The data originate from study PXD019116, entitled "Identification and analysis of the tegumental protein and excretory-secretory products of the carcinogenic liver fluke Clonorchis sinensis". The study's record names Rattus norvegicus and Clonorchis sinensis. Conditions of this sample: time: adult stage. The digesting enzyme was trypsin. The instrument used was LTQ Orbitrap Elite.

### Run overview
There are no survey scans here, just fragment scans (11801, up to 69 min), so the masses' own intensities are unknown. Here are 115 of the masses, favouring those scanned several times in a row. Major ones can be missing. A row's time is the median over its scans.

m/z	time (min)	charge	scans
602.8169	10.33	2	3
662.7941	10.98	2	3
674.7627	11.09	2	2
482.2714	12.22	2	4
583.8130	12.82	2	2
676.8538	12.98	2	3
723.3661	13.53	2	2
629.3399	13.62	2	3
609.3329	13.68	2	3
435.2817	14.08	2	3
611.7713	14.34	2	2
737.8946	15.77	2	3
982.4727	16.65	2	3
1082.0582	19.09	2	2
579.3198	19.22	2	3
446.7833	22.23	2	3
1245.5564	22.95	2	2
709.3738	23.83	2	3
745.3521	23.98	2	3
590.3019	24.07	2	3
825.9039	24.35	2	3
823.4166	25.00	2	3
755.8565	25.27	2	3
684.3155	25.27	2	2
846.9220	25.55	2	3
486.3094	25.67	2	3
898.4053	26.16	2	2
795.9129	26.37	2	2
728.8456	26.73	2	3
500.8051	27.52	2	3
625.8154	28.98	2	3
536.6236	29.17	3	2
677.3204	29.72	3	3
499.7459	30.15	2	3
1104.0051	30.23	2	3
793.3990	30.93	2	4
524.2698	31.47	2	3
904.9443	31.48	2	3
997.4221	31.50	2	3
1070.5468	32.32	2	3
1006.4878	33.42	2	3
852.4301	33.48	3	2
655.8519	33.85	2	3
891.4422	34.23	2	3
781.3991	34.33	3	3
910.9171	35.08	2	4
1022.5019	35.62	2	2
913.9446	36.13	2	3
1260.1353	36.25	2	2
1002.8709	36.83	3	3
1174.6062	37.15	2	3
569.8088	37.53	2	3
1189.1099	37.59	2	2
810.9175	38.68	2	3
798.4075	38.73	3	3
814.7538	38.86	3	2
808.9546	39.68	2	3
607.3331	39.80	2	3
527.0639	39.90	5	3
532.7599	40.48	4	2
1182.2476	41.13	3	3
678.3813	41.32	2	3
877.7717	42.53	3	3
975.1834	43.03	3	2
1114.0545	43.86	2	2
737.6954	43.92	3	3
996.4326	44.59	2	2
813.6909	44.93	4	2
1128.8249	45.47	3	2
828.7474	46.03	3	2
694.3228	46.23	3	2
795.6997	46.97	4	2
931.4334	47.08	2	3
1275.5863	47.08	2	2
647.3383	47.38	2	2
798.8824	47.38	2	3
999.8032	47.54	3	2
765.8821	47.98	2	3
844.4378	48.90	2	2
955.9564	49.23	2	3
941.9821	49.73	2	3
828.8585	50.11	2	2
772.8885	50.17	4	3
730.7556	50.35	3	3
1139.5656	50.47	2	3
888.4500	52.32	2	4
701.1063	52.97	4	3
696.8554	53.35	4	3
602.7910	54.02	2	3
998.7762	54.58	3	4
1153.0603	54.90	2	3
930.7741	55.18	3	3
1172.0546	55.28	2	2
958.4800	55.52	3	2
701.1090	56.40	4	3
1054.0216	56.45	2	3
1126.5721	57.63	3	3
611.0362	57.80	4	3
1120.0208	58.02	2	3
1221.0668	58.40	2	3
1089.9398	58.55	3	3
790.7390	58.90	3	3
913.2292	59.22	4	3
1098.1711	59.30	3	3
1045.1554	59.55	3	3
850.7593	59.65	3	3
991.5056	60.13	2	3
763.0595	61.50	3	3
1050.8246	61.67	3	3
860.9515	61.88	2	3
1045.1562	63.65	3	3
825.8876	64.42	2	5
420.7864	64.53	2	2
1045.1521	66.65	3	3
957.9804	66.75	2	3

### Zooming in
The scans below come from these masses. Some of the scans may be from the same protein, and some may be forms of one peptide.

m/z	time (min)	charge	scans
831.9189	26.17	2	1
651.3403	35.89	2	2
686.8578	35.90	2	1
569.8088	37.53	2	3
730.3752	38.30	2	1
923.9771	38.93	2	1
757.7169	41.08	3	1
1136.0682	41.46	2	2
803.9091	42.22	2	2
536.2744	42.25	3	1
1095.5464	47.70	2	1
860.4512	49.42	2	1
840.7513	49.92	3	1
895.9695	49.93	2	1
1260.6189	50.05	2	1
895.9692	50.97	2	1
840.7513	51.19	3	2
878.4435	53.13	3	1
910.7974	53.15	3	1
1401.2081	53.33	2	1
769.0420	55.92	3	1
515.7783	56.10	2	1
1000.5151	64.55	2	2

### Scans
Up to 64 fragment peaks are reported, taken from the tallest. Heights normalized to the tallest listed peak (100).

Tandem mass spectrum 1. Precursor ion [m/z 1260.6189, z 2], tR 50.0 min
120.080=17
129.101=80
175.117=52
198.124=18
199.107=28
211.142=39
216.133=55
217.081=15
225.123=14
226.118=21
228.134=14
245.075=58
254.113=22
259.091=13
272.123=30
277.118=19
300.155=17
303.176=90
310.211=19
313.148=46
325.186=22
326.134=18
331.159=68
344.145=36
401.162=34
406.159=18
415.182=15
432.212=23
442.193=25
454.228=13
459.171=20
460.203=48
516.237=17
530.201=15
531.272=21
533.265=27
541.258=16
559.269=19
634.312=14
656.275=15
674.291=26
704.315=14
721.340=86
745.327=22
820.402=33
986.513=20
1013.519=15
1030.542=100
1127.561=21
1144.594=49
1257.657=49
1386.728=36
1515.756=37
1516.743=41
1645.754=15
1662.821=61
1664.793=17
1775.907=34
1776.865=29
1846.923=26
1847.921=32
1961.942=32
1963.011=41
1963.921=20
Assignments: 175.117 is y1 +R, 303.176 is y2 +Q, 432.212 is y3 +E, 533.265 is y4 +T, 634.312 is y5 +T, 721.340 is y6 +S, 820.402 is y7 +V, 1030.542 is y9 +PL, 1144.594 is y10 +N, 1257.657 is y11 +L, 1386.728 is y12 +E, 1515.756 is y13 +E, 1662.821 is y14 +F, 1775.907 is y15 +L, 1846.923 is y16 +A, 1961.942 is y17 +D, 216.133 is b2 +SK, 331.159 is b3 +D, 460.203 is b4 +E, 559.269 is b5 +V, 674.291 is b6 +D, 745.327 is b7 +A, 415.182 is y3-NH3, 516.237 is y4-NH3, 704.315 is y6-NH3, 1013.519 is y9-NH3, 1127.561 is y10-NH3, 198.124 is b2-H2O, 199.107 is b2-NH3, 313.148 is b3-H2O, 442.193 is b4-H2O, 541.258 is b5-H2O, 656.275 is b6-H2O, 531.272 is a5, 211.142 is int. PL, 217.081 is int. DE-CO, 228.134 is int. LN, 245.075 is int. DE, 259.091 is int. EE, 277.118 is int. FE, 300.155 is int. DAL, 310.211 is int. PLV, 325.186 is int. LNP, 326.134 is int. DEV-H2O, 344.145 is int. DEV, 406.159 is int. FEE, 454.228 is int. ELNP, 459.171 is int. DEVD, 120.080 is F immonium, 1847.921 is y16 isotope
Best match: SKDEVDALFEELNPLVSTTEQR (confidence 0.99)
From: Myoglobin (CSKR_112293, Q8T6J8)

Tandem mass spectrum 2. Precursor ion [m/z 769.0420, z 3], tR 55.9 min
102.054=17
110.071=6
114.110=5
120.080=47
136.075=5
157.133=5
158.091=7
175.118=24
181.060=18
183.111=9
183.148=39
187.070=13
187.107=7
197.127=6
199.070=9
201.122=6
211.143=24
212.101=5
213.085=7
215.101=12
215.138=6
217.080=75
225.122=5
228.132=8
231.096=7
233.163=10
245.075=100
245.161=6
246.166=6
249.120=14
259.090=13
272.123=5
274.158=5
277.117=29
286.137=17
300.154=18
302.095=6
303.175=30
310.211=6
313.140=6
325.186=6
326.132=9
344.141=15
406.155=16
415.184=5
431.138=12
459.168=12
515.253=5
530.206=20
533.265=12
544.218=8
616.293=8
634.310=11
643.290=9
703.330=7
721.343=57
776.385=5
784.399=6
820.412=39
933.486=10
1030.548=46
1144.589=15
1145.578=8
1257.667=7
Compared with scan 1, the neutral mass is about 215.12 Da lighter. Shared peaks include that scan's y2, y4, y5, y6, y7, y9, y10 and y11. Moved by the same mass: that scan's b5 to 344.141 (b3 here), b6 to 459.168 (b4 here), b7 to 530.206 (b5 here).
Assignments: 175.118 is y1 +R, 303.175 is y2 +Q, 533.265 is y4 +TE, 634.310 is y5 +T, 721.343 is y6 +S, 820.412 is y7 +V, 933.486 is y8 +L, 1030.548 is y9 +P, 1144.589 is y10 +N, 1257.667 is y11 +L, 245.075 is b2 +DE, 344.141 is b3 +V, 459.168 is b4 +D, 530.206 is b5 +A, 643.290 is b6 +L, 158.091 is y1-NH3, 515.253 is y4-H2O, 616.293 is y5-H2O, 703.330 is y6-H2O, 326.132 is b3-H2O, 217.080 is a2, 183.148 is int. PL-CO, 187.070 is int. DA, 187.107 is int. VS, 211.143 is int. PL, 212.101 is int. NP, 213.085 is int. TE-H2O, 215.101 is int. VD, 228.132 is int. LN, 231.096 is int. TE, 249.120 is int. FE-CO, 259.090 is int. EE, 277.117 is int. FE, 286.137 is int. VDA, 300.154 is int. DAL, 310.211 is int. PLV, 325.186 is int. LNP, 406.155 is int. FEE, 102.054 is E immonium, 120.080 is F immonium
Best match: DEVDALFEELNPLVSTTEQR (confidence 0.99)
From: Myoglobin (CSKR_112293, Q8T6J8)

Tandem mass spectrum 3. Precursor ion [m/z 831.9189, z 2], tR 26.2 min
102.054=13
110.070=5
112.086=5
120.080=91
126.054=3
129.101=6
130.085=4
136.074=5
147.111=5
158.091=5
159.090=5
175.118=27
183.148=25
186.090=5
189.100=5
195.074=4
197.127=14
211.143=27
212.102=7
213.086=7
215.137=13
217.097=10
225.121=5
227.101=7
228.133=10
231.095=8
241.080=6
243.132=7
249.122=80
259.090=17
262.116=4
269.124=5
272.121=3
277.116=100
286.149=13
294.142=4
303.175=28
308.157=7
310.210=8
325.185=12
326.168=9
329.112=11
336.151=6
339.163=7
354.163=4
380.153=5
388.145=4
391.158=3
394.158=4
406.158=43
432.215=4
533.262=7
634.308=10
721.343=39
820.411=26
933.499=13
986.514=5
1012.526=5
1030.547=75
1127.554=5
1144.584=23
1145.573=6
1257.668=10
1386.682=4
Against scan 2, this peptide measures about 642.28 Da lighter. Shared peaks include scan 2's y4, y5, y6, y7, y8, y9, y10 and y11.
Assignments: 175.118 is y1 +R, 303.175 is y2 +Q, 432.215 is y3 +E, 533.262 is y4 +T, 634.308 is y5 +T, 721.343 is y6 +S, 820.411 is y7 +V, 933.499 is y8 +L, 1030.547 is y9 +P, 1144.584 is y10 +N, 1257.668 is y11 +L, 277.116 is b2 +FE, 406.158 is b3 +E, 158.091 is y1-NH3, 286.149 is y2-NH3, 1012.526 is y9-H2O, 1127.554 is y10-NH3, 388.145 is b3-H2O, 249.122 is a2, 183.148 is int. PL-CO, 211.143 is int. PL, 212.102 is int. NP, 213.086 is int. TE-H2O, 215.137 is int. EL-CO, 225.121 is int. EL-H2O, 228.133 is int. LN, 231.095 is int. TE, 241.080 is int. EE-H2O, 243.132 is int. EL, 259.090 is int. EE, 310.210 is int. PLV, 325.185 is int. LNP, 102.054 is E immonium, 112.086 is R-NH3 immonium, 120.080 is F immonium
Best match: FEELNPLVSTTEQR (confidence 0.99)
From: Myoglobin (CSKR_112293, Q8T6J8)

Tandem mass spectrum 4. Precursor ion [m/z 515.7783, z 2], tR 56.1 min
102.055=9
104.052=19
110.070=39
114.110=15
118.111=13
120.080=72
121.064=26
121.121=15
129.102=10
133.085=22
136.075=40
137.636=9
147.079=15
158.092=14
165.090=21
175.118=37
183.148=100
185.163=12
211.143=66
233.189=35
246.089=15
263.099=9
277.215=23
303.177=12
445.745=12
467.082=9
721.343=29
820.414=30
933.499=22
Relative to scan 3, the neutral mass is about 632.28 Da lighter. The peaks in common include scan 3's y1, y2, y6, y7 and y8.
Assignments: 175.118 is y1 +R, 303.177 is y2 +Q, 721.343 is y6, 820.414 is y7 +V, 933.499 is y8 +L, 211.143 is b2 +PL, 158.092 is y1-NH3, 183.148 is a2, 102.055 is E immonium
Best match: PLVSTTEQR (confidence 0.99)
From: Myoglobin (CSKR_112293, Q8T6J8)

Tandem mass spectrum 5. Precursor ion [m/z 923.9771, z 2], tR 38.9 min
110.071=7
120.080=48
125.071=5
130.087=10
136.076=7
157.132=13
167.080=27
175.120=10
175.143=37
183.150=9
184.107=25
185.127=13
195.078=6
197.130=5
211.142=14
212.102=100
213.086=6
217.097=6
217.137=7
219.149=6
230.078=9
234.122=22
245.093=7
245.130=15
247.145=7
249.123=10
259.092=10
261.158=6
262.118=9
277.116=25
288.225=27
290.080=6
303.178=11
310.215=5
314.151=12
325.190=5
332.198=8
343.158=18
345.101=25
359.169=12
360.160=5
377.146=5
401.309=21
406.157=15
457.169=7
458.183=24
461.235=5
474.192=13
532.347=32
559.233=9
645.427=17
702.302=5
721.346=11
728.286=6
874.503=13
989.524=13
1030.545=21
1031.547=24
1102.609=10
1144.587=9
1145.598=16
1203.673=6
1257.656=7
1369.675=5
Against scan 3, this peptide measures about 184.12 Da heavier. Shared peaks include that scan's y1, y2, y6, y9, y10 and y11. Moved by the same mass: scan 3's b2 to 461.235 (b4 here).
Assignments: 175.120 is y1 +R, 303.178 is y2 +Q, 721.346 is y6, 1030.545 is y9 +PLV, 1144.587 is y10 +N, 1257.656 is y11 +L, 185.127 is b2 +AL, 332.198 is b3 +F, 461.235 is b4 +E, 1369.675 is y12-NH3, 157.132 is a2, 120.080 is F immonium, 1031.547 is y9 isotope
Best match: ALFEELNPLVSTTEQR (confidence 0.95)
From: Myoglobin (CSKR_112293, Q8T6J8)

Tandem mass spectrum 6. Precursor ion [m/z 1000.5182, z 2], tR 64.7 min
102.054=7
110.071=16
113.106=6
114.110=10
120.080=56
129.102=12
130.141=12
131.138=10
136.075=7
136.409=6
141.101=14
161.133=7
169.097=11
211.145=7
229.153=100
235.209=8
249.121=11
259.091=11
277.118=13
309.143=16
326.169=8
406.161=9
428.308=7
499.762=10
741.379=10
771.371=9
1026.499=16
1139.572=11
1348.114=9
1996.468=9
Assignments: 229.153 is y2 +PL, 169.097 is b2 +AP, 741.379 is b7, 1026.499 is b10 +VDA, 1139.572 is b11 +L, 326.169 is y3-NH3, 141.101 is a2, 249.121 is int. FE-CO, 259.091 is int. EE, 277.118 is int. FE, 406.161 is int. FEE, 102.054 is E immonium, 120.080 is F immonium
Best match: APLSKDEVDALFEELNPL (confidence 0.90)
From: Myoglobin (CSKR_112293, Q8T6J8)

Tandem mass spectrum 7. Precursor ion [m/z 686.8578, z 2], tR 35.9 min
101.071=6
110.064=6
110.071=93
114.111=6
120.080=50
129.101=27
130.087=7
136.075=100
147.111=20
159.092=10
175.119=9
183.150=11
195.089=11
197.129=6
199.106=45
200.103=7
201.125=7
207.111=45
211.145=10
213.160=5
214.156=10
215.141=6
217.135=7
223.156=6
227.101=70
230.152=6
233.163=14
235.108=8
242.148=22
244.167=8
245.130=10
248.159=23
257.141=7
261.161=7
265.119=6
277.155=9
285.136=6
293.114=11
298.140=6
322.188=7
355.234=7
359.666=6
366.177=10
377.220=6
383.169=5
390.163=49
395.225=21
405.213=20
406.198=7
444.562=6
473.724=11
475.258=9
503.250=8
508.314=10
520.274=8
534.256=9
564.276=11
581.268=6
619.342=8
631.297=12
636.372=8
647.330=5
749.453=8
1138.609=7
Assignments: 147.111 is y1 +K, 248.159 is y2 +T, 395.225 is y3 +F, 508.314 is y4 +L, 636.372 is y5 +Q, 749.453 is y6 +I, 1138.609 is y9 +PEY, 235.108 is b2 +AY, 129.101 is y1-H2O, 130.087 is y1-NH3, 230.152 is y2-H2O, 377.220 is y3-H2O, 619.342 is y5-NH3, 207.111 is a2, 355.234 is int. IQL, 390.163 is int. YPE, 405.213 is int. YIQ, 406.198 is int. EYI, 503.250 is int. PEYI, 534.256 is int. EYIQ, 101.071 is Q immonium, 120.080 is F immonium, 136.075 is Y immonium
Best match: AYPEYIQLFTK (confidence 0.99)
From: Myoglobin (CSKR_112293, Q8T6J8)

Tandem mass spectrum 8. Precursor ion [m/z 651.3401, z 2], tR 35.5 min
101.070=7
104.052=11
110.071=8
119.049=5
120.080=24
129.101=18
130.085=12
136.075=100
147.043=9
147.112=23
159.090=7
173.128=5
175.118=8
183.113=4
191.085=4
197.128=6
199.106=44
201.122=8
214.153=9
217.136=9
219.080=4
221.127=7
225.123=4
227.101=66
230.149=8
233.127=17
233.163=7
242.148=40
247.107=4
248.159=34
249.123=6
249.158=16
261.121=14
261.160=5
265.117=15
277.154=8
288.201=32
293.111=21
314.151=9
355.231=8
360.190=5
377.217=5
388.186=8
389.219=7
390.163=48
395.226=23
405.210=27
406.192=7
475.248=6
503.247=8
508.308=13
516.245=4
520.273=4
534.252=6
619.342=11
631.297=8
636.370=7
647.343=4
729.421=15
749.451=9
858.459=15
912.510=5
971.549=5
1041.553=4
Relative to scan 7, this peptide measures about 71.04 Da lighter. Recurring here: scan 7's y1, y2, y3, y4, y5 and y6.
Assignments: 147.112 is y1 +K, 248.159 is y2 +T, 395.226 is y3 +F, 508.308 is y4 +L, 636.370 is y5 +Q, 749.451 is y6 +I, 912.510 is y7 +Y, 1041.553 is y8 +E, 261.121 is b2 +YP, 390.163 is b3 +E, 129.101 is y1-H2O, 130.085 is y1-NH3, 230.149 is y2-H2O, 377.217 is y3-H2O, 619.342 is y5-NH3, 233.127 is a2, 355.231 is int. IQL, 388.186 is int. EYI-H2O, 389.219 is int. QLF, 405.210 is int. YIQ, 406.192 is int. EYI, 503.247 is int. PEYI, 534.252 is int. EYIQ, 101.070 is Q immonium, 120.080 is F immonium, 136.075 is Y immonium
Best match: YPEYIQLFTK (confidence 0.99)
From: Myoglobin (CSKR_112293, Q8T6J8)

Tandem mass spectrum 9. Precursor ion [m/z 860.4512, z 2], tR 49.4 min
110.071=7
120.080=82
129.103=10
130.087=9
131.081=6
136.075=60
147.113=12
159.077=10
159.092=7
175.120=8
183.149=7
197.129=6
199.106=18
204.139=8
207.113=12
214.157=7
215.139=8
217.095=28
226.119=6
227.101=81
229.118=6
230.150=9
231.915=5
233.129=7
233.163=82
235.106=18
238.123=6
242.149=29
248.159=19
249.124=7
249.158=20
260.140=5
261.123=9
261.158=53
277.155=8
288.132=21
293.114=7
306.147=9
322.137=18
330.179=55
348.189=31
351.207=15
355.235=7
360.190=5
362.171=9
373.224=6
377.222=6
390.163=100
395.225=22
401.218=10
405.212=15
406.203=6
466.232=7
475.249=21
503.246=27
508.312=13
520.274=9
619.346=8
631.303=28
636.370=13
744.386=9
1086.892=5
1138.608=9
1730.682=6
Compared with scan 7, this peptide measures about 347.19 Da heavier. The peaks in common include that scan's y1, y2, y3, y4, y5 and y9.
Assignments: 147.113 is y1 +K, 248.159 is y2 +T, 395.225 is y3 +F, 508.312 is y4 +L, 636.370 is y5 +Q, 1138.608 is y9, 261.158 is b2 +LF, 348.189 is b3 +S, 129.103 is y1-H2O, 130.087 is y1-NH3, 230.150 is y2-H2O, 377.222 is y3-H2O, 619.346 is y5-NH3, 330.179 is b3-H2O, 401.218 is b4-H2O, 233.163 is a2, 131.081 is int. SA-CO, 159.077 is int. SA, 199.106 is int. PE-CO, 207.113 is int. FS-CO, 217.095 is int. FS-H2O, 227.101 is int. PE, 233.129 is int. YP-CO, 235.106 is int. FS, 242.149 is int. IQ, 249.124 is int. FT, 249.158 is int. YI-CO, 261.123 is int. YP, 277.155 is int. YI, 293.114 is int. EY, 322.137 is int. SAY, 355.235 is int. IQL, 390.163 is int. YPE, 405.212 is int. YIQ, 503.246 is int. PEYI, 631.303 is int. PEYIQ, 744.386 is int. PEYIQL, 120.080 is F immonium, 136.075 is Y immonium
Best match: LFSAYPEYIQLFTK (confidence 0.99)
From: Myoglobin (CSKR_112293, Q8T6J8)

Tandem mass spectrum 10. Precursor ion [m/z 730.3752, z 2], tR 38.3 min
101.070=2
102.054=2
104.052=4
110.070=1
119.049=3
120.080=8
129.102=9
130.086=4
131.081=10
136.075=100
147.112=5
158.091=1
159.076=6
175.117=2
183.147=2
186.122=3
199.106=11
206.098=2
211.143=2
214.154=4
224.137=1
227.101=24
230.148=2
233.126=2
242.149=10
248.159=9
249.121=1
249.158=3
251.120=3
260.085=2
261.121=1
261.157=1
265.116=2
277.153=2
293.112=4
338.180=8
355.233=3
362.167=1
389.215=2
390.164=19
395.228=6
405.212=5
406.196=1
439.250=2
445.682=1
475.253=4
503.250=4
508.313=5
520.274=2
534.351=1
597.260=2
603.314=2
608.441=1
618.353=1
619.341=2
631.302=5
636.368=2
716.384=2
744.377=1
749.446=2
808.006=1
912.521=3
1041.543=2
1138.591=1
Compared with scan 7, the neutral mass is about 87.03 Da heavier. Shared peaks include scan 7's y1, y2, y3, y4, y5, y6 and y9.
Assignments: 147.112 is y1 +K, 248.159 is y2 +T, 395.228 is y3 +F, 508.313 is y4 +L, 636.368 is y5 +Q, 749.446 is y6 +I, 912.521 is y7 +Y, 1041.543 is y8 +E, 1138.591 is y9 +P, 159.076 is b2 +SA, 129.102 is y1-H2O, 130.086 is y1-NH3, 230.148 is y2-H2O, 618.353 is y5-H2O, 619.341 is y5-NH3, 131.081 is a2, 199.106 is int. PE-CO, 214.154 is int. IQ-CO, 227.101 is int. PE, 233.126 is int. YP-CO, 242.149 is int. IQ, 249.121 is int. FT, 249.158 is int. YI-CO, 261.121 is int. YP, 261.157 is int. LF, 265.116 is int. EY-CO, 277.153 is int. YI, 293.112 is int. EY, 355.233 is int. IQL, 389.215 is int. QLF, 390.164 is int. YPE, 405.212 is int. YIQ, 406.196 is int. EYI, 503.250 is int. PEYI, 631.302 is int. PEYIQ, 101.070 is Q immonium, 102.054 is E immonium, 120.080 is F immonium, 136.075 is Y immonium
Best match: SAYPEYIQLFTK (confidence 0.99)
From: Myoglobin (CSKR_112293, Q8T6J8)

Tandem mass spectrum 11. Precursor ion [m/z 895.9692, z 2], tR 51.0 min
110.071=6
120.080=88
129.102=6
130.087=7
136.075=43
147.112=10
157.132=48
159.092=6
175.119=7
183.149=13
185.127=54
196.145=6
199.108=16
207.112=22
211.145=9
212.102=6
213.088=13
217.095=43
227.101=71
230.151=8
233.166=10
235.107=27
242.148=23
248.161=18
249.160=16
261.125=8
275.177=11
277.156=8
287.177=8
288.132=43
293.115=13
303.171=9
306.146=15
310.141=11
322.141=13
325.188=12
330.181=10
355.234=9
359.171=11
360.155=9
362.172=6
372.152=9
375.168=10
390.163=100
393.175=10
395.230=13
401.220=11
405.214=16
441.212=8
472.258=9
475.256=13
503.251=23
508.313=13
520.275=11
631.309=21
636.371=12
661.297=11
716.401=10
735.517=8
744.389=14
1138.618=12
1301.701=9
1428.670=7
Relative to scan 9, this peptide measures about 71.04 Da heavier. Recurring here: scan 9's y1, y2, y3, y4, y5 and y9.
Assignments: 147.112 is y1 +K, 248.161 is y2 +T, 395.230 is y3 +F, 508.313 is y4 +L, 636.371 is y5 +Q, 1138.618 is y9, 185.127 is b2 +AL, 129.102 is y1-H2O, 130.087 is y1-NH3, 230.151 is y2-H2O, 401.220 is b4-H2O, 472.258 is b5-H2O, 157.132 is a2, 288.132 is int. FSA-H2O, 306.146 is int. FSA, 322.141 is int. SAY, 355.234 is int. IQL, 390.163 is int. YPE, 405.214 is int. YIQ, 503.251 is int. PEYI, 631.309 is int. PEYIQ, 744.389 is int. PEYIQL, 120.080 is F immonium, 136.075 is Y immonium
Best match: ALFSAYPEYIQLFTK (confidence 0.99)
From: Myoglobin (CSKR_112293, Q8T6J8)

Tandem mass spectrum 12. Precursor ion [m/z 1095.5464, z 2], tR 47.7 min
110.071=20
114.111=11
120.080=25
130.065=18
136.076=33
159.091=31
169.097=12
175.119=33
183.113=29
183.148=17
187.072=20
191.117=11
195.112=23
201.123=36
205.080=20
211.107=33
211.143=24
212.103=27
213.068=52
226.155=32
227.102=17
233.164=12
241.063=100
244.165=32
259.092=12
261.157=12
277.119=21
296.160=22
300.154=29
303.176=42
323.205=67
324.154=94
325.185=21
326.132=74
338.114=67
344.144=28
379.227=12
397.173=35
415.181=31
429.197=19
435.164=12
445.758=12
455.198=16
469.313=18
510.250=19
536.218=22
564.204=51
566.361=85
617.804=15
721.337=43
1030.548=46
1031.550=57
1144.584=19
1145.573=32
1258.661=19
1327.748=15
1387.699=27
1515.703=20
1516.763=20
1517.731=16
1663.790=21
Against scan 2, the neutral mass is about 115.03 Da lighter. The peaks in common include that scan's y1, y2, y6, y9 and y10. Shifted by that mass: that scan's b4 to 344.144 (b3 here), b5 to 415.181 (b4 here).
Assignments: 175.119 is y1 +R, 303.176 is y2 +Q, 721.337 is y6, 1030.548 is y9 +PLV, 1144.584 is y10 +N, 344.144 is b3 +EVD, 415.181 is b4 +A, 211.107 is b2-H2O, 326.132 is b3-H2O, 397.173 is b4-H2O, 510.250 is b5-H2O, 201.123 is a2, 300.154 is int. DAL, 325.185 is int. LNP, 120.080 is F immonium, 1031.550 is y9 isotope
Best match: EVDALFEELNPLVSTTEQR (confidence 0.90)
From: Myoglobin (CSKR_112293, Q8T6J8)

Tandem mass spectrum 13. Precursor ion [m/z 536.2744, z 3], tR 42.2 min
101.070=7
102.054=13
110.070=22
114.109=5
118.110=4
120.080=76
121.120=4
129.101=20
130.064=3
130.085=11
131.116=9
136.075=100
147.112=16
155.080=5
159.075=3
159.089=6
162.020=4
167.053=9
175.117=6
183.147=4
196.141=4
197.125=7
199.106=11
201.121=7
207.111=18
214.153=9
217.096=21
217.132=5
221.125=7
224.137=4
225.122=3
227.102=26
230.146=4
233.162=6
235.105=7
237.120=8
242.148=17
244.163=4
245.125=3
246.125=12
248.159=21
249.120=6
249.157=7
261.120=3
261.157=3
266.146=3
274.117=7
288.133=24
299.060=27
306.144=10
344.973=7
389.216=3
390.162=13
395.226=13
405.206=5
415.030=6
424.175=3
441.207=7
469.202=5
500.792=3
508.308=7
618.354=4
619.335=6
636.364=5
Compared with scan 9, the neutral mass is about 113.09 Da lighter. The peaks in common include that scan's y1, y2, y3, y4 and y5. Shifted by that mass: scan 9's b3 to 235.105 (b2 here).
Assignments: 147.112 is y1 +K, 248.159 is y2 +T, 395.226 is y3 +F, 508.308 is y4 +L, 636.364 is y5 +Q, 235.105 is b2 +FS, 306.144 is b3 +A, 469.202 is b4 +Y, 129.101 is y1-H2O, 130.085 is y1-NH3, 230.146 is y2-H2O, 618.354 is y5-H2O, 619.335 is y5-NH3, 217.096 is b2-H2O, 288.133 is b3-H2O, 207.111 is a2, 441.207 is a4, 159.075 is int. SA, 199.106 is int. PE-CO, 214.153 is int. IQ-CO, 221.125 is int. FT-CO, 227.102 is int. PE, 233.162 is int. LF-CO, 242.148 is int. IQ, 249.120 is int. FT, 261.120 is int. YP, 261.157 is int. LF, 389.216 is int. QLF, 390.162 is int. YPE, 101.070 is Q immonium, 102.054 is E immonium, 120.080 is F immonium, 136.075 is Y immonium
Best match: FSAYPEYIQLFTK (confidence 0.99)
From: Myoglobin (CSKR_112293, Q8T6J8)

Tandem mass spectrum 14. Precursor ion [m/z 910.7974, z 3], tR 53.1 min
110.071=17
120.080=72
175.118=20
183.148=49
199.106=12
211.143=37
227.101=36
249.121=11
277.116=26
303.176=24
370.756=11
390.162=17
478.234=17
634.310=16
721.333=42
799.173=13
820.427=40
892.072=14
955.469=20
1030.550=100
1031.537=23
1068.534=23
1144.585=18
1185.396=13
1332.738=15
Relative to scan 1, this peptide measures about 210.15 Da heavier. The peaks in common include that scan's y1, y2, y5, y6, y9 and y10. Moved by the same mass: that scan's b7 to 955.469 (b9 here).
Assignments: 175.118 is y1 +R, 303.176 is y2 +Q, 634.310 is y5 +TTE, 721.333 is y6 +S, 1030.550 is y9 +PLV, 1144.585 is y10 +N, 211.143 is b2 +PL, 955.469 is b9, 478.234 is b9++, 1068.534 is b10 +L, 183.148 is a2, 249.121 is int. FE-CO, 277.116 is int. FE, 120.080 is F immonium
Best match: PLSKDEVDALFEELNPLVSTTEQR (confidence 0.90)
From: Myoglobin (CSKR_112293, Q8T6J8)

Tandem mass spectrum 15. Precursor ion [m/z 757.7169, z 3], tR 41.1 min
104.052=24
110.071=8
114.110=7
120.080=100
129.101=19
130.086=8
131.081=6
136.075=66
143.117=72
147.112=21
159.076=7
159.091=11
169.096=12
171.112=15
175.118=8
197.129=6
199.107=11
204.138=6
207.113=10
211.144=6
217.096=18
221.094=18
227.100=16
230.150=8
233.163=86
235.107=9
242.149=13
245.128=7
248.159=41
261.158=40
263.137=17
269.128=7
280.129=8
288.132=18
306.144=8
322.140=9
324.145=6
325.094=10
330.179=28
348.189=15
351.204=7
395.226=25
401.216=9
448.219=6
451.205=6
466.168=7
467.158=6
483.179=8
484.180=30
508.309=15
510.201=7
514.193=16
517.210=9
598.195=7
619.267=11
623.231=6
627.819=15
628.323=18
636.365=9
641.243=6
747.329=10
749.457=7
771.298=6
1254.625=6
Compared with scan 11, this peptide measures about 480.21 Da heavier. The peaks in common include scan 11's y1, y2, y3, y4 and y5.
Assignments: 147.112 is y1 +K, 248.159 is y2 +T, 395.226 is y3 +F, 508.309 is y4 +L, 636.365 is y5 +Q, 749.457 is y6 +I, 171.112 is b2 +AV, 129.101 is y1-H2O, 130.086 is y1-NH3, 230.150 is y2-H2O, 143.117 is a2, 288.132 is int. FSA-H2O, 306.144 is int. FSA, 322.140 is int. SAY, 330.179 is int. LFS-H2O, 348.189 is int. LFS, 104.052 is M immonium, 120.080 is F immonium, 136.075 is Y immonium
Best match: AVYM[+15.9949]ALFSAYPEYIQLFTK (confidence 0.85)
From: Myoglobin (CSKR_112293, Q8T6J8)

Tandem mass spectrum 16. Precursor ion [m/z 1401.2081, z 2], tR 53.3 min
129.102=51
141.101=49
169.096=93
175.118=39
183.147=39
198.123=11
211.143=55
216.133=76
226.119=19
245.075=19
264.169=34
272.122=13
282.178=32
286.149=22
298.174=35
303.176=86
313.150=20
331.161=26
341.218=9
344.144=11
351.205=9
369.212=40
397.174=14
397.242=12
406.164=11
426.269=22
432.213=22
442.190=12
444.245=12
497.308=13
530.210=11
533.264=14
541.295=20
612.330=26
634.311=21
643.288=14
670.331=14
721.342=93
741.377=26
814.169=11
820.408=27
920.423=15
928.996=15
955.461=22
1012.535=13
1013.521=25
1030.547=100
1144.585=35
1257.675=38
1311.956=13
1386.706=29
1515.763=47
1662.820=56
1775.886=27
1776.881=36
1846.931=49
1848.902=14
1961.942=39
Relative to scan 14, the neutral mass is about 71.03 Da heavier. Recurring here: scan 14's y1, y2, y5, y6, y9 and y10. Moved by the same mass: scan 14's b2 to 282.178 (b3 here).
Assignments: 175.118 is y1 +R, 303.176 is y2 +Q, 432.213 is y3 +E, 533.264 is y4 +T, 634.311 is y5 +T, 721.342 is y6 +S, 820.408 is y7 +V, 1030.547 is y9 +PL, 1144.585 is y10 +N, 1257.675 is y11 +L, 1386.706 is y12 +E, 1515.763 is y13 +E, 1662.820 is y14 +F, 1775.886 is y15 +L, 1846.931 is y16 +A, 1961.942 is y17 +D, 169.096 is b2 +AP, 282.178 is b3 +L, 369.212 is b4 +S, 497.308 is b5 +K, 612.330 is b6 +D, 741.377 is b7 +E, 955.461 is b9 +VD, 286.149 is y2-NH3, 1012.535 is y9-H2O, 1013.521 is y9-NH3, 264.169 is b3-H2O, 351.205 is b4-H2O, 141.101 is a2, 341.218 is a4, 183.147 is int. PL-CO, 198.123 is int. SK-H2O, 211.143 is int. PL, 216.133 is int. SK, 245.075 is int. DE, 298.174 is int. PLS, 313.150 is int. SKD-H2O, 331.161 is int. SKD, 344.144 is int. DEV, 397.242 is int. PLVS, 426.269 is int. PLSK, 444.245 is int. LSKD, 541.295 is int. PLSKD, 670.331 is int. PLSKDE, 1776.881 is y15 isotope
Best match: APLSKDEVDALFEELNPLVSTTEQR (confidence 0.99)
From: Myoglobin (CSKR_112293, Q8T6J8)

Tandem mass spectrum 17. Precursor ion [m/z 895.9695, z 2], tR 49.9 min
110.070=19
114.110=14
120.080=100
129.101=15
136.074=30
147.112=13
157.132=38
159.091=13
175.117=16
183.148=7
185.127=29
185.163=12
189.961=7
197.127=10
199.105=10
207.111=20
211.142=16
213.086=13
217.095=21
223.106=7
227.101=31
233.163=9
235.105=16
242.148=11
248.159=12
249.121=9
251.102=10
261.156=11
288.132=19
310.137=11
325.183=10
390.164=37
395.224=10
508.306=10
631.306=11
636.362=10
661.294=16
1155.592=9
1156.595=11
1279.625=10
The same precursor as scan 11. Shared peaks include scan 11's b2, y1, y2, y3, y4 and y5.
Assignments: 147.112 is y1 +K, 248.159 is y2 +T, 395.224 is y3 +F, 508.306 is y4 +L, 636.362 is y5 +Q, 185.127 is b2 +AL, 1155.592 is b10, 129.101 is y1-H2O, 157.132 is a2, 390.164 is int. YPE, 631.306 is int. PEYIQ, 120.080 is F immonium, 136.074 is Y immonium, 1156.595 is b10 isotope
Best match: ALFSAYPEYIQLFTK (confidence 0.80)
From: Myoglobin (CSKR_112293, Q8T6J8), if the peptide is right

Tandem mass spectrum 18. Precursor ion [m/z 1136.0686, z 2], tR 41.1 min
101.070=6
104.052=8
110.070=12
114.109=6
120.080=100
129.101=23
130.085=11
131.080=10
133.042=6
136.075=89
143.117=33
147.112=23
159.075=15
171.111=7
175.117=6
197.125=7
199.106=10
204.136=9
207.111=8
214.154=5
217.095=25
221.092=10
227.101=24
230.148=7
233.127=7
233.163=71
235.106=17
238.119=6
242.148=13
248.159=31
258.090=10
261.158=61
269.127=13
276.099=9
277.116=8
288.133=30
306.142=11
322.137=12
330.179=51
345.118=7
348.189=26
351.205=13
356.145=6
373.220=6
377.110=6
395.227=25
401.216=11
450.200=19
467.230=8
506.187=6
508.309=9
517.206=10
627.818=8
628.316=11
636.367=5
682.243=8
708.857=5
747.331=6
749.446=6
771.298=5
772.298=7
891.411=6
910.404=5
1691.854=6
The same neutral mass as scan 15, in a different charge state and at about the same time. Recurring here: that scan's b2, y1, y2, y3, y4, y5 and y6.
Assignments: 147.112 is y1 +K, 248.159 is y2 +T, 395.227 is y3 +F, 508.309 is y4 +L, 636.367 is y5 +Q, 749.446 is y6 +I, 171.111 is b2 +AV, 129.101 is y1-H2O, 130.085 is y1-NH3, 230.148 is y2-H2O, 143.117 is a2, 288.133 is int. FSA-H2O, 306.142 is int. FSA, 322.137 is int. SAY, 330.179 is int. LFS-H2O, 348.189 is int. LFS, 101.070 is Q immonium, 104.052 is M immonium, 120.080 is F immonium, 136.075 is Y immonium
Best match: AVYM[+15.9949]ALFSAYPEYIQLFTK (confidence 0.90)
From: Myoglobin (CSKR_112293, Q8T6J8)

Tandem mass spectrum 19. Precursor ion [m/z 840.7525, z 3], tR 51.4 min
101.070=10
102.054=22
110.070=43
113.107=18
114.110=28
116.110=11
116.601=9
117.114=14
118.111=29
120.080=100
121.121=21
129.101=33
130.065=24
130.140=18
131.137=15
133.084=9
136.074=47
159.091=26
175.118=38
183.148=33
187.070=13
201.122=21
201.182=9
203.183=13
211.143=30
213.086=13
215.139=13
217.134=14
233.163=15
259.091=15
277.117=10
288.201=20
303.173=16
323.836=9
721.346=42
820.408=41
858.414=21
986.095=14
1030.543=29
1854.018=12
Same neutral mass as scan 1, at another charge. The peaks in common include that scan's y1, y2, y6, y7 and y9.
Assignments: 175.118 is y1 +R, 303.173 is y2 +Q, 721.346 is y6, 820.408 is y7 +V, 1030.543 is y9 +PL, 858.414 is b8, 101.070 is Q immonium, 102.054 is E immonium, 120.080 is F immonium
Best match: SKDEVDALFEELNPLVSTTEQR (confidence 0.90)
From: Myoglobin (CSKR_112293, Q8T6J8)

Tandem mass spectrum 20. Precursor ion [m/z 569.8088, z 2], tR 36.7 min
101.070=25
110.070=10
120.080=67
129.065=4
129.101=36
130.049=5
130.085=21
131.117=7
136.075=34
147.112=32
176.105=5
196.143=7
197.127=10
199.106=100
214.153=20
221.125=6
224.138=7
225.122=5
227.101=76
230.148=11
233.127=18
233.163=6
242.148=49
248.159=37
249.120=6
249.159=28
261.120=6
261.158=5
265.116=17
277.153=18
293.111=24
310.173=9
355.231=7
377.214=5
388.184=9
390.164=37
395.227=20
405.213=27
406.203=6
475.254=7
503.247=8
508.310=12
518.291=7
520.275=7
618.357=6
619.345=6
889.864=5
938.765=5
Relative to scan 8, this peptide measures about 163.06 Da lighter. Shared peaks include scan 8's y1, y2, y3 and y4. Moved by the same mass: scan 8's b3 to 227.101 (b2 here).
Assignments: 147.112 is y1 +K, 248.159 is y2 +T, 395.227 is y3 +F, 508.310 is y4 +L, 227.101 is b2 +PE, 390.164 is b3 +Y, 503.247 is b4 +I, 129.101 is y1-H2O, 130.085 is y1-NH3, 230.148 is y2-H2O, 377.214 is y3-H2O, 618.357 is y5-H2O, 619.345 is y5-NH3, 310.173 is y5-NH3++, 199.106 is a2, 475.254 is a4, 214.153 is int. IQ-CO, 221.125 is int. FT-CO, 233.163 is int. LF-CO, 242.148 is int. IQ, 249.120 is int. FT, 249.159 is int. YI-CO, 261.158 is int. LF, 265.116 is int. EY-CO, 277.153 is int. YI, 293.111 is int. EY, 355.231 is int. IQL, 405.213 is int. YIQ, 518.291 is int. YIQL, 101.070 is Q immonium, 120.080 is F immonium, 136.075 is Y immonium
Best match: PEYIQLFTK (confidence 0.99)
From: Myoglobin (CSKR_112293, Q8T6J8)

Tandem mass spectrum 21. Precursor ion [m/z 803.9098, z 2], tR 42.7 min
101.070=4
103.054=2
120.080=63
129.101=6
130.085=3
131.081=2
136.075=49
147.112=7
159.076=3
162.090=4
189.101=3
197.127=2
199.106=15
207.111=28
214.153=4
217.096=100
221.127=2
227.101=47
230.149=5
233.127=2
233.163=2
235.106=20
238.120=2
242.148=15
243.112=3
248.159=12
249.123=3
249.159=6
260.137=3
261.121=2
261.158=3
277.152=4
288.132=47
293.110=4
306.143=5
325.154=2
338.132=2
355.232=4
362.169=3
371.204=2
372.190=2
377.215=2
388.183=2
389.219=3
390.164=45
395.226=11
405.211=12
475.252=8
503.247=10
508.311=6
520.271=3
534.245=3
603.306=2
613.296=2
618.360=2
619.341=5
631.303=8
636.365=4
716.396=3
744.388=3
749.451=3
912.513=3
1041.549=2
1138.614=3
Same neutral mass as scan 13, in a different charge state and at about the same time. The peaks in common include that scan's b2, b3, y1, y2, y3, y4 and y5.
Assignments: 147.112 is y1 +K, 248.159 is y2 +T, 395.226 is y3 +F, 508.311 is y4 +L, 636.365 is y5 +Q, 749.451 is y6 +I, 912.513 is y7 +Y, 1041.549 is y8 +E, 1138.614 is y9 +P, 235.106 is b2 +FS, 306.143 is b3 +A, 129.101 is y1-H2O, 130.085 is y1-NH3, 230.149 is y2-H2O, 377.215 is y3-H2O, 618.360 is y5-H2O, 619.341 is y5-NH3, 217.096 is b2-H2O, 288.132 is b3-H2O, 207.111 is a2, 131.081 is int. SA-CO, 159.076 is int. SA, 199.106 is int. PE-CO, 214.153 is int. IQ-CO, 221.127 is int. FT-CO, 227.101 is int. PE, 233.127 is int. YP-CO, 233.163 is int. LF-CO, 242.148 is int. IQ, 249.123 is int. FT, 249.159 is int. YI-CO, 261.121 is int. YP, 261.158 is int. LF, 277.152 is int. YI, 293.110 is int. EY, 355.232 is int. IQL, 390.164 is int. YPE, 405.211 is int. YIQ, 503.247 is int. PEYI, 631.303 is int. PEYIQ, 744.388 is int. PEYIQL, 101.070 is Q immonium, 120.080 is F immonium, 136.075 is Y immonium
Best match: FSAYPEYIQLFTK (confidence 0.99)
From: Myoglobin (CSKR_112293, Q8T6J8)

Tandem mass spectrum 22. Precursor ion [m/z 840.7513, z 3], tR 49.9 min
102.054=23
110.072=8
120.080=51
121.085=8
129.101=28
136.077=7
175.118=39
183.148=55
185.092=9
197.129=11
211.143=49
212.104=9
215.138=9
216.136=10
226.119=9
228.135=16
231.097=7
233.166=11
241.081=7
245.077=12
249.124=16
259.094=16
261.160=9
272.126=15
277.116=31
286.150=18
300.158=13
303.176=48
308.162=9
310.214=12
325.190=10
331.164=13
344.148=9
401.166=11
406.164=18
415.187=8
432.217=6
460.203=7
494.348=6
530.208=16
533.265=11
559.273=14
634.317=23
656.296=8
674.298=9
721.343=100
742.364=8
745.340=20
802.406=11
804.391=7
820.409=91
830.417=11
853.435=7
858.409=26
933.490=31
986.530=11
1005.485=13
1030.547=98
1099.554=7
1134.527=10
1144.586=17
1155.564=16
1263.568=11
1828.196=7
The same precursor as scan 19. Recurring here: that scan's b8, y1, y2, y6, y7 and y9.
Assignments: 175.118 is y1 +R, 303.176 is y2 +Q, 432.217 is y3 +E, 533.265 is y4 +T, 634.317 is y5 +T, 721.343 is y6 +S, 820.409 is y7 +V, 933.490 is y8 +L, 1030.547 is y9 +P, 1144.586 is y10 +N, 216.136 is b2 +SK, 331.164 is b3 +D, 460.203 is b4 +E, 559.273 is b5 +V, 674.298 is b6 +D, 745.340 is b7 +A, 858.409 is b8 +L, 1005.485 is b9 +F, 1134.527 is b10 +E, 1263.568 is b11 +E, 286.150 is y2-NH3, 415.187 is y3-NH3, 802.406 is y7-H2O, 656.296 is b6-H2O, 830.417 is a8, 183.148 is int. PL-CO, 211.143 is int. PL, 212.104 is int. NP, 228.135 is int. LN, 231.097 is int. TE, 245.077 is int. DE, 249.124 is int. FE-CO, 261.160 is int. LF, 277.116 is int. FE, 310.214 is int. PLV, 102.054 is E immonium, 120.080 is F immonium, 121.085 is F immonium isotope
Best match: SKDEVDALFEELNPLVSTTEQR (confidence 0.99)
From: Myoglobin (CSKR_112293, Q8T6J8)

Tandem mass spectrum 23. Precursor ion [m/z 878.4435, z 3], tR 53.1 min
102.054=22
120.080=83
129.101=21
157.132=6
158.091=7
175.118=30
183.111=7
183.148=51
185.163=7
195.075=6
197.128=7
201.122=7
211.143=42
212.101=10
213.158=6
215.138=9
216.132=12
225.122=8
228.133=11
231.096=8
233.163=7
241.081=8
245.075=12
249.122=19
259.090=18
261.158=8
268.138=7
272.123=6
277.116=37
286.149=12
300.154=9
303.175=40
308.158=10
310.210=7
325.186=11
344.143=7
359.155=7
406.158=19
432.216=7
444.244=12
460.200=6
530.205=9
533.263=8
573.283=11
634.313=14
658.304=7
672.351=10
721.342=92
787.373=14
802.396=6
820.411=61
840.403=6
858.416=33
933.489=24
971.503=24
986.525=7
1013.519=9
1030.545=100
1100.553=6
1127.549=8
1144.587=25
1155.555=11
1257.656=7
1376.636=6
Compared with scan 14, the neutral mass is about 97.06 Da lighter. The peaks in common include scan 14's y1, y2, y5, y6, y9 and y10. Moved by the same mass: scan 14's b9 to 858.416 (b8 here).
Assignments: 175.118 is y1 +R, 303.175 is y2 +Q, 432.216 is y3 +E, 533.263 is y4 +T, 634.313 is y5 +T, 721.342 is y6 +S, 820.411 is y7 +V, 933.489 is y8 +L, 1030.545 is y9 +P, 1144.587 is y10 +N, 1257.656 is y11 +L, 201.122 is b2 +LS, 444.244 is b4 +KD, 573.283 is b5 +E, 672.351 is b6 +V, 787.373 is b7 +D, 858.416 is b8 +A, 971.503 is b9 +L, 1376.636 is b12 +FEE, 802.396 is b14++ +LN, 158.091 is y1-NH3, 286.149 is y2-NH3, 1013.519 is y9-NH3, 1127.549 is y10-NH3, 183.111 is b2-H2O, 840.403 is b8-H2O, 1100.553 is b10-H2O, 183.148 is int. PL-CO, 185.163 is int. LV-CO, 211.143 is int. PL, 212.101 is int. NP, 213.158 is int. LV, 216.132 is int. SK, 228.133 is int. LN, 231.096 is int. TE, 233.163 is int. LF-CO, 241.081 is int. EE-H2O, 245.075 is int. DE, 249.122 is int. FE-CO, 259.090 is int. EE, 261.158 is int. LF, 277.116 is int. FE, 300.154 is int. DAL, 310.210 is int. PLV, 325.186 is int. LNP, 344.143 is int. DEV, 359.155 is int. TEQ, 406.158 is int. FEE, 460.200 is int. SKDE, 102.054 is E immonium, 120.080 is F immonium
Best match: LSKDEVDALFEELNPLVSTTEQR (confidence 0.99)
From: Myoglobin (CSKR_112293, Q8T6J8)

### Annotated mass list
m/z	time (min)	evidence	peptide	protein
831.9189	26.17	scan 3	FEELNPLVSTTEQR	Myoglobin (Q8T6J8)
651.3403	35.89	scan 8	YPEYIQLFTK	Myoglobin (Q8T6J8)
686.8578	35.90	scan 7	AYPEYIQLFTK	Myoglobin (Q8T6J8)
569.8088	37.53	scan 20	PEYIQLFTK	Myoglobin (Q8T6J8)
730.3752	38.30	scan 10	SAYPEYIQLFTK	Myoglobin (Q8T6J8)
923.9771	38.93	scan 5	ALFEELNPLVSTTEQR	Myoglobin (Q8T6J8)
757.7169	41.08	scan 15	AVYM[+15.9949]ALFSAYPEYIQLFTK	Myoglobin (Q8T6J8)
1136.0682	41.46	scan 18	AVYM[+15.9949]ALFSAYPEYIQLFTK	Myoglobin (Q8T6J8)
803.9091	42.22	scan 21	FSAYPEYIQLFTK	Myoglobin (Q8T6J8)
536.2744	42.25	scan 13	FSAYPEYIQLFTK	Myoglobin (Q8T6J8)
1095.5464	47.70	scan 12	EVDALFEELNPLVSTTEQR	Myoglobin (Q8T6J8)
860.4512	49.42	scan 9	LFSAYPEYIQLFTK	Myoglobin (Q8T6J8)
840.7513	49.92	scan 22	SKDEVDALFEELNPLVSTTEQR	Myoglobin (Q8T6J8)
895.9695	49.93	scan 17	ALFSAYPEYIQLFTK (uncertain)	Myoglobin (Q8T6J8), if the peptide is right
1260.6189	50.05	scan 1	SKDEVDALFEELNPLVSTTEQR	Myoglobin (Q8T6J8)
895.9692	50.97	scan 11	ALFSAYPEYIQLFTK	Myoglobin (Q8T6J8)
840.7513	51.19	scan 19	SKDEVDALFEELNPLVSTTEQR	Myoglobin (Q8T6J8)
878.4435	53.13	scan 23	LSKDEVDALFEELNPLVSTTEQR	Myoglobin (Q8T6J8)
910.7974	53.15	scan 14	PLSKDEVDALFEELNPLVSTTEQR	Myoglobin (Q8T6J8)
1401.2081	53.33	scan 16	APLSKDEVDALFEELNPLVSTTEQR	Myoglobin (Q8T6J8)
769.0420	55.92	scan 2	DEVDALFEELNPLVSTTEQR	Myoglobin (Q8T6J8)
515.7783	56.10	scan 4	PLVSTTEQR	Myoglobin (Q8T6J8)
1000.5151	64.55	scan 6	APLSKDEVDALFEELNPL	Myoglobin (Q8T6J8)

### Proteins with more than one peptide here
- Scans 1, 2, 3, 4, 5, 6, 7, 8, 9, 10, 11, 12, 13, 14, 15, 16, 18, 19, 20, 21, 22 and 23: 18 peptides of Myoglobin (CSKR_112293, Q8T6J8). These scans cover residues 2-26 and 32-50 of its 150 residues. Scan 17 may belong here too.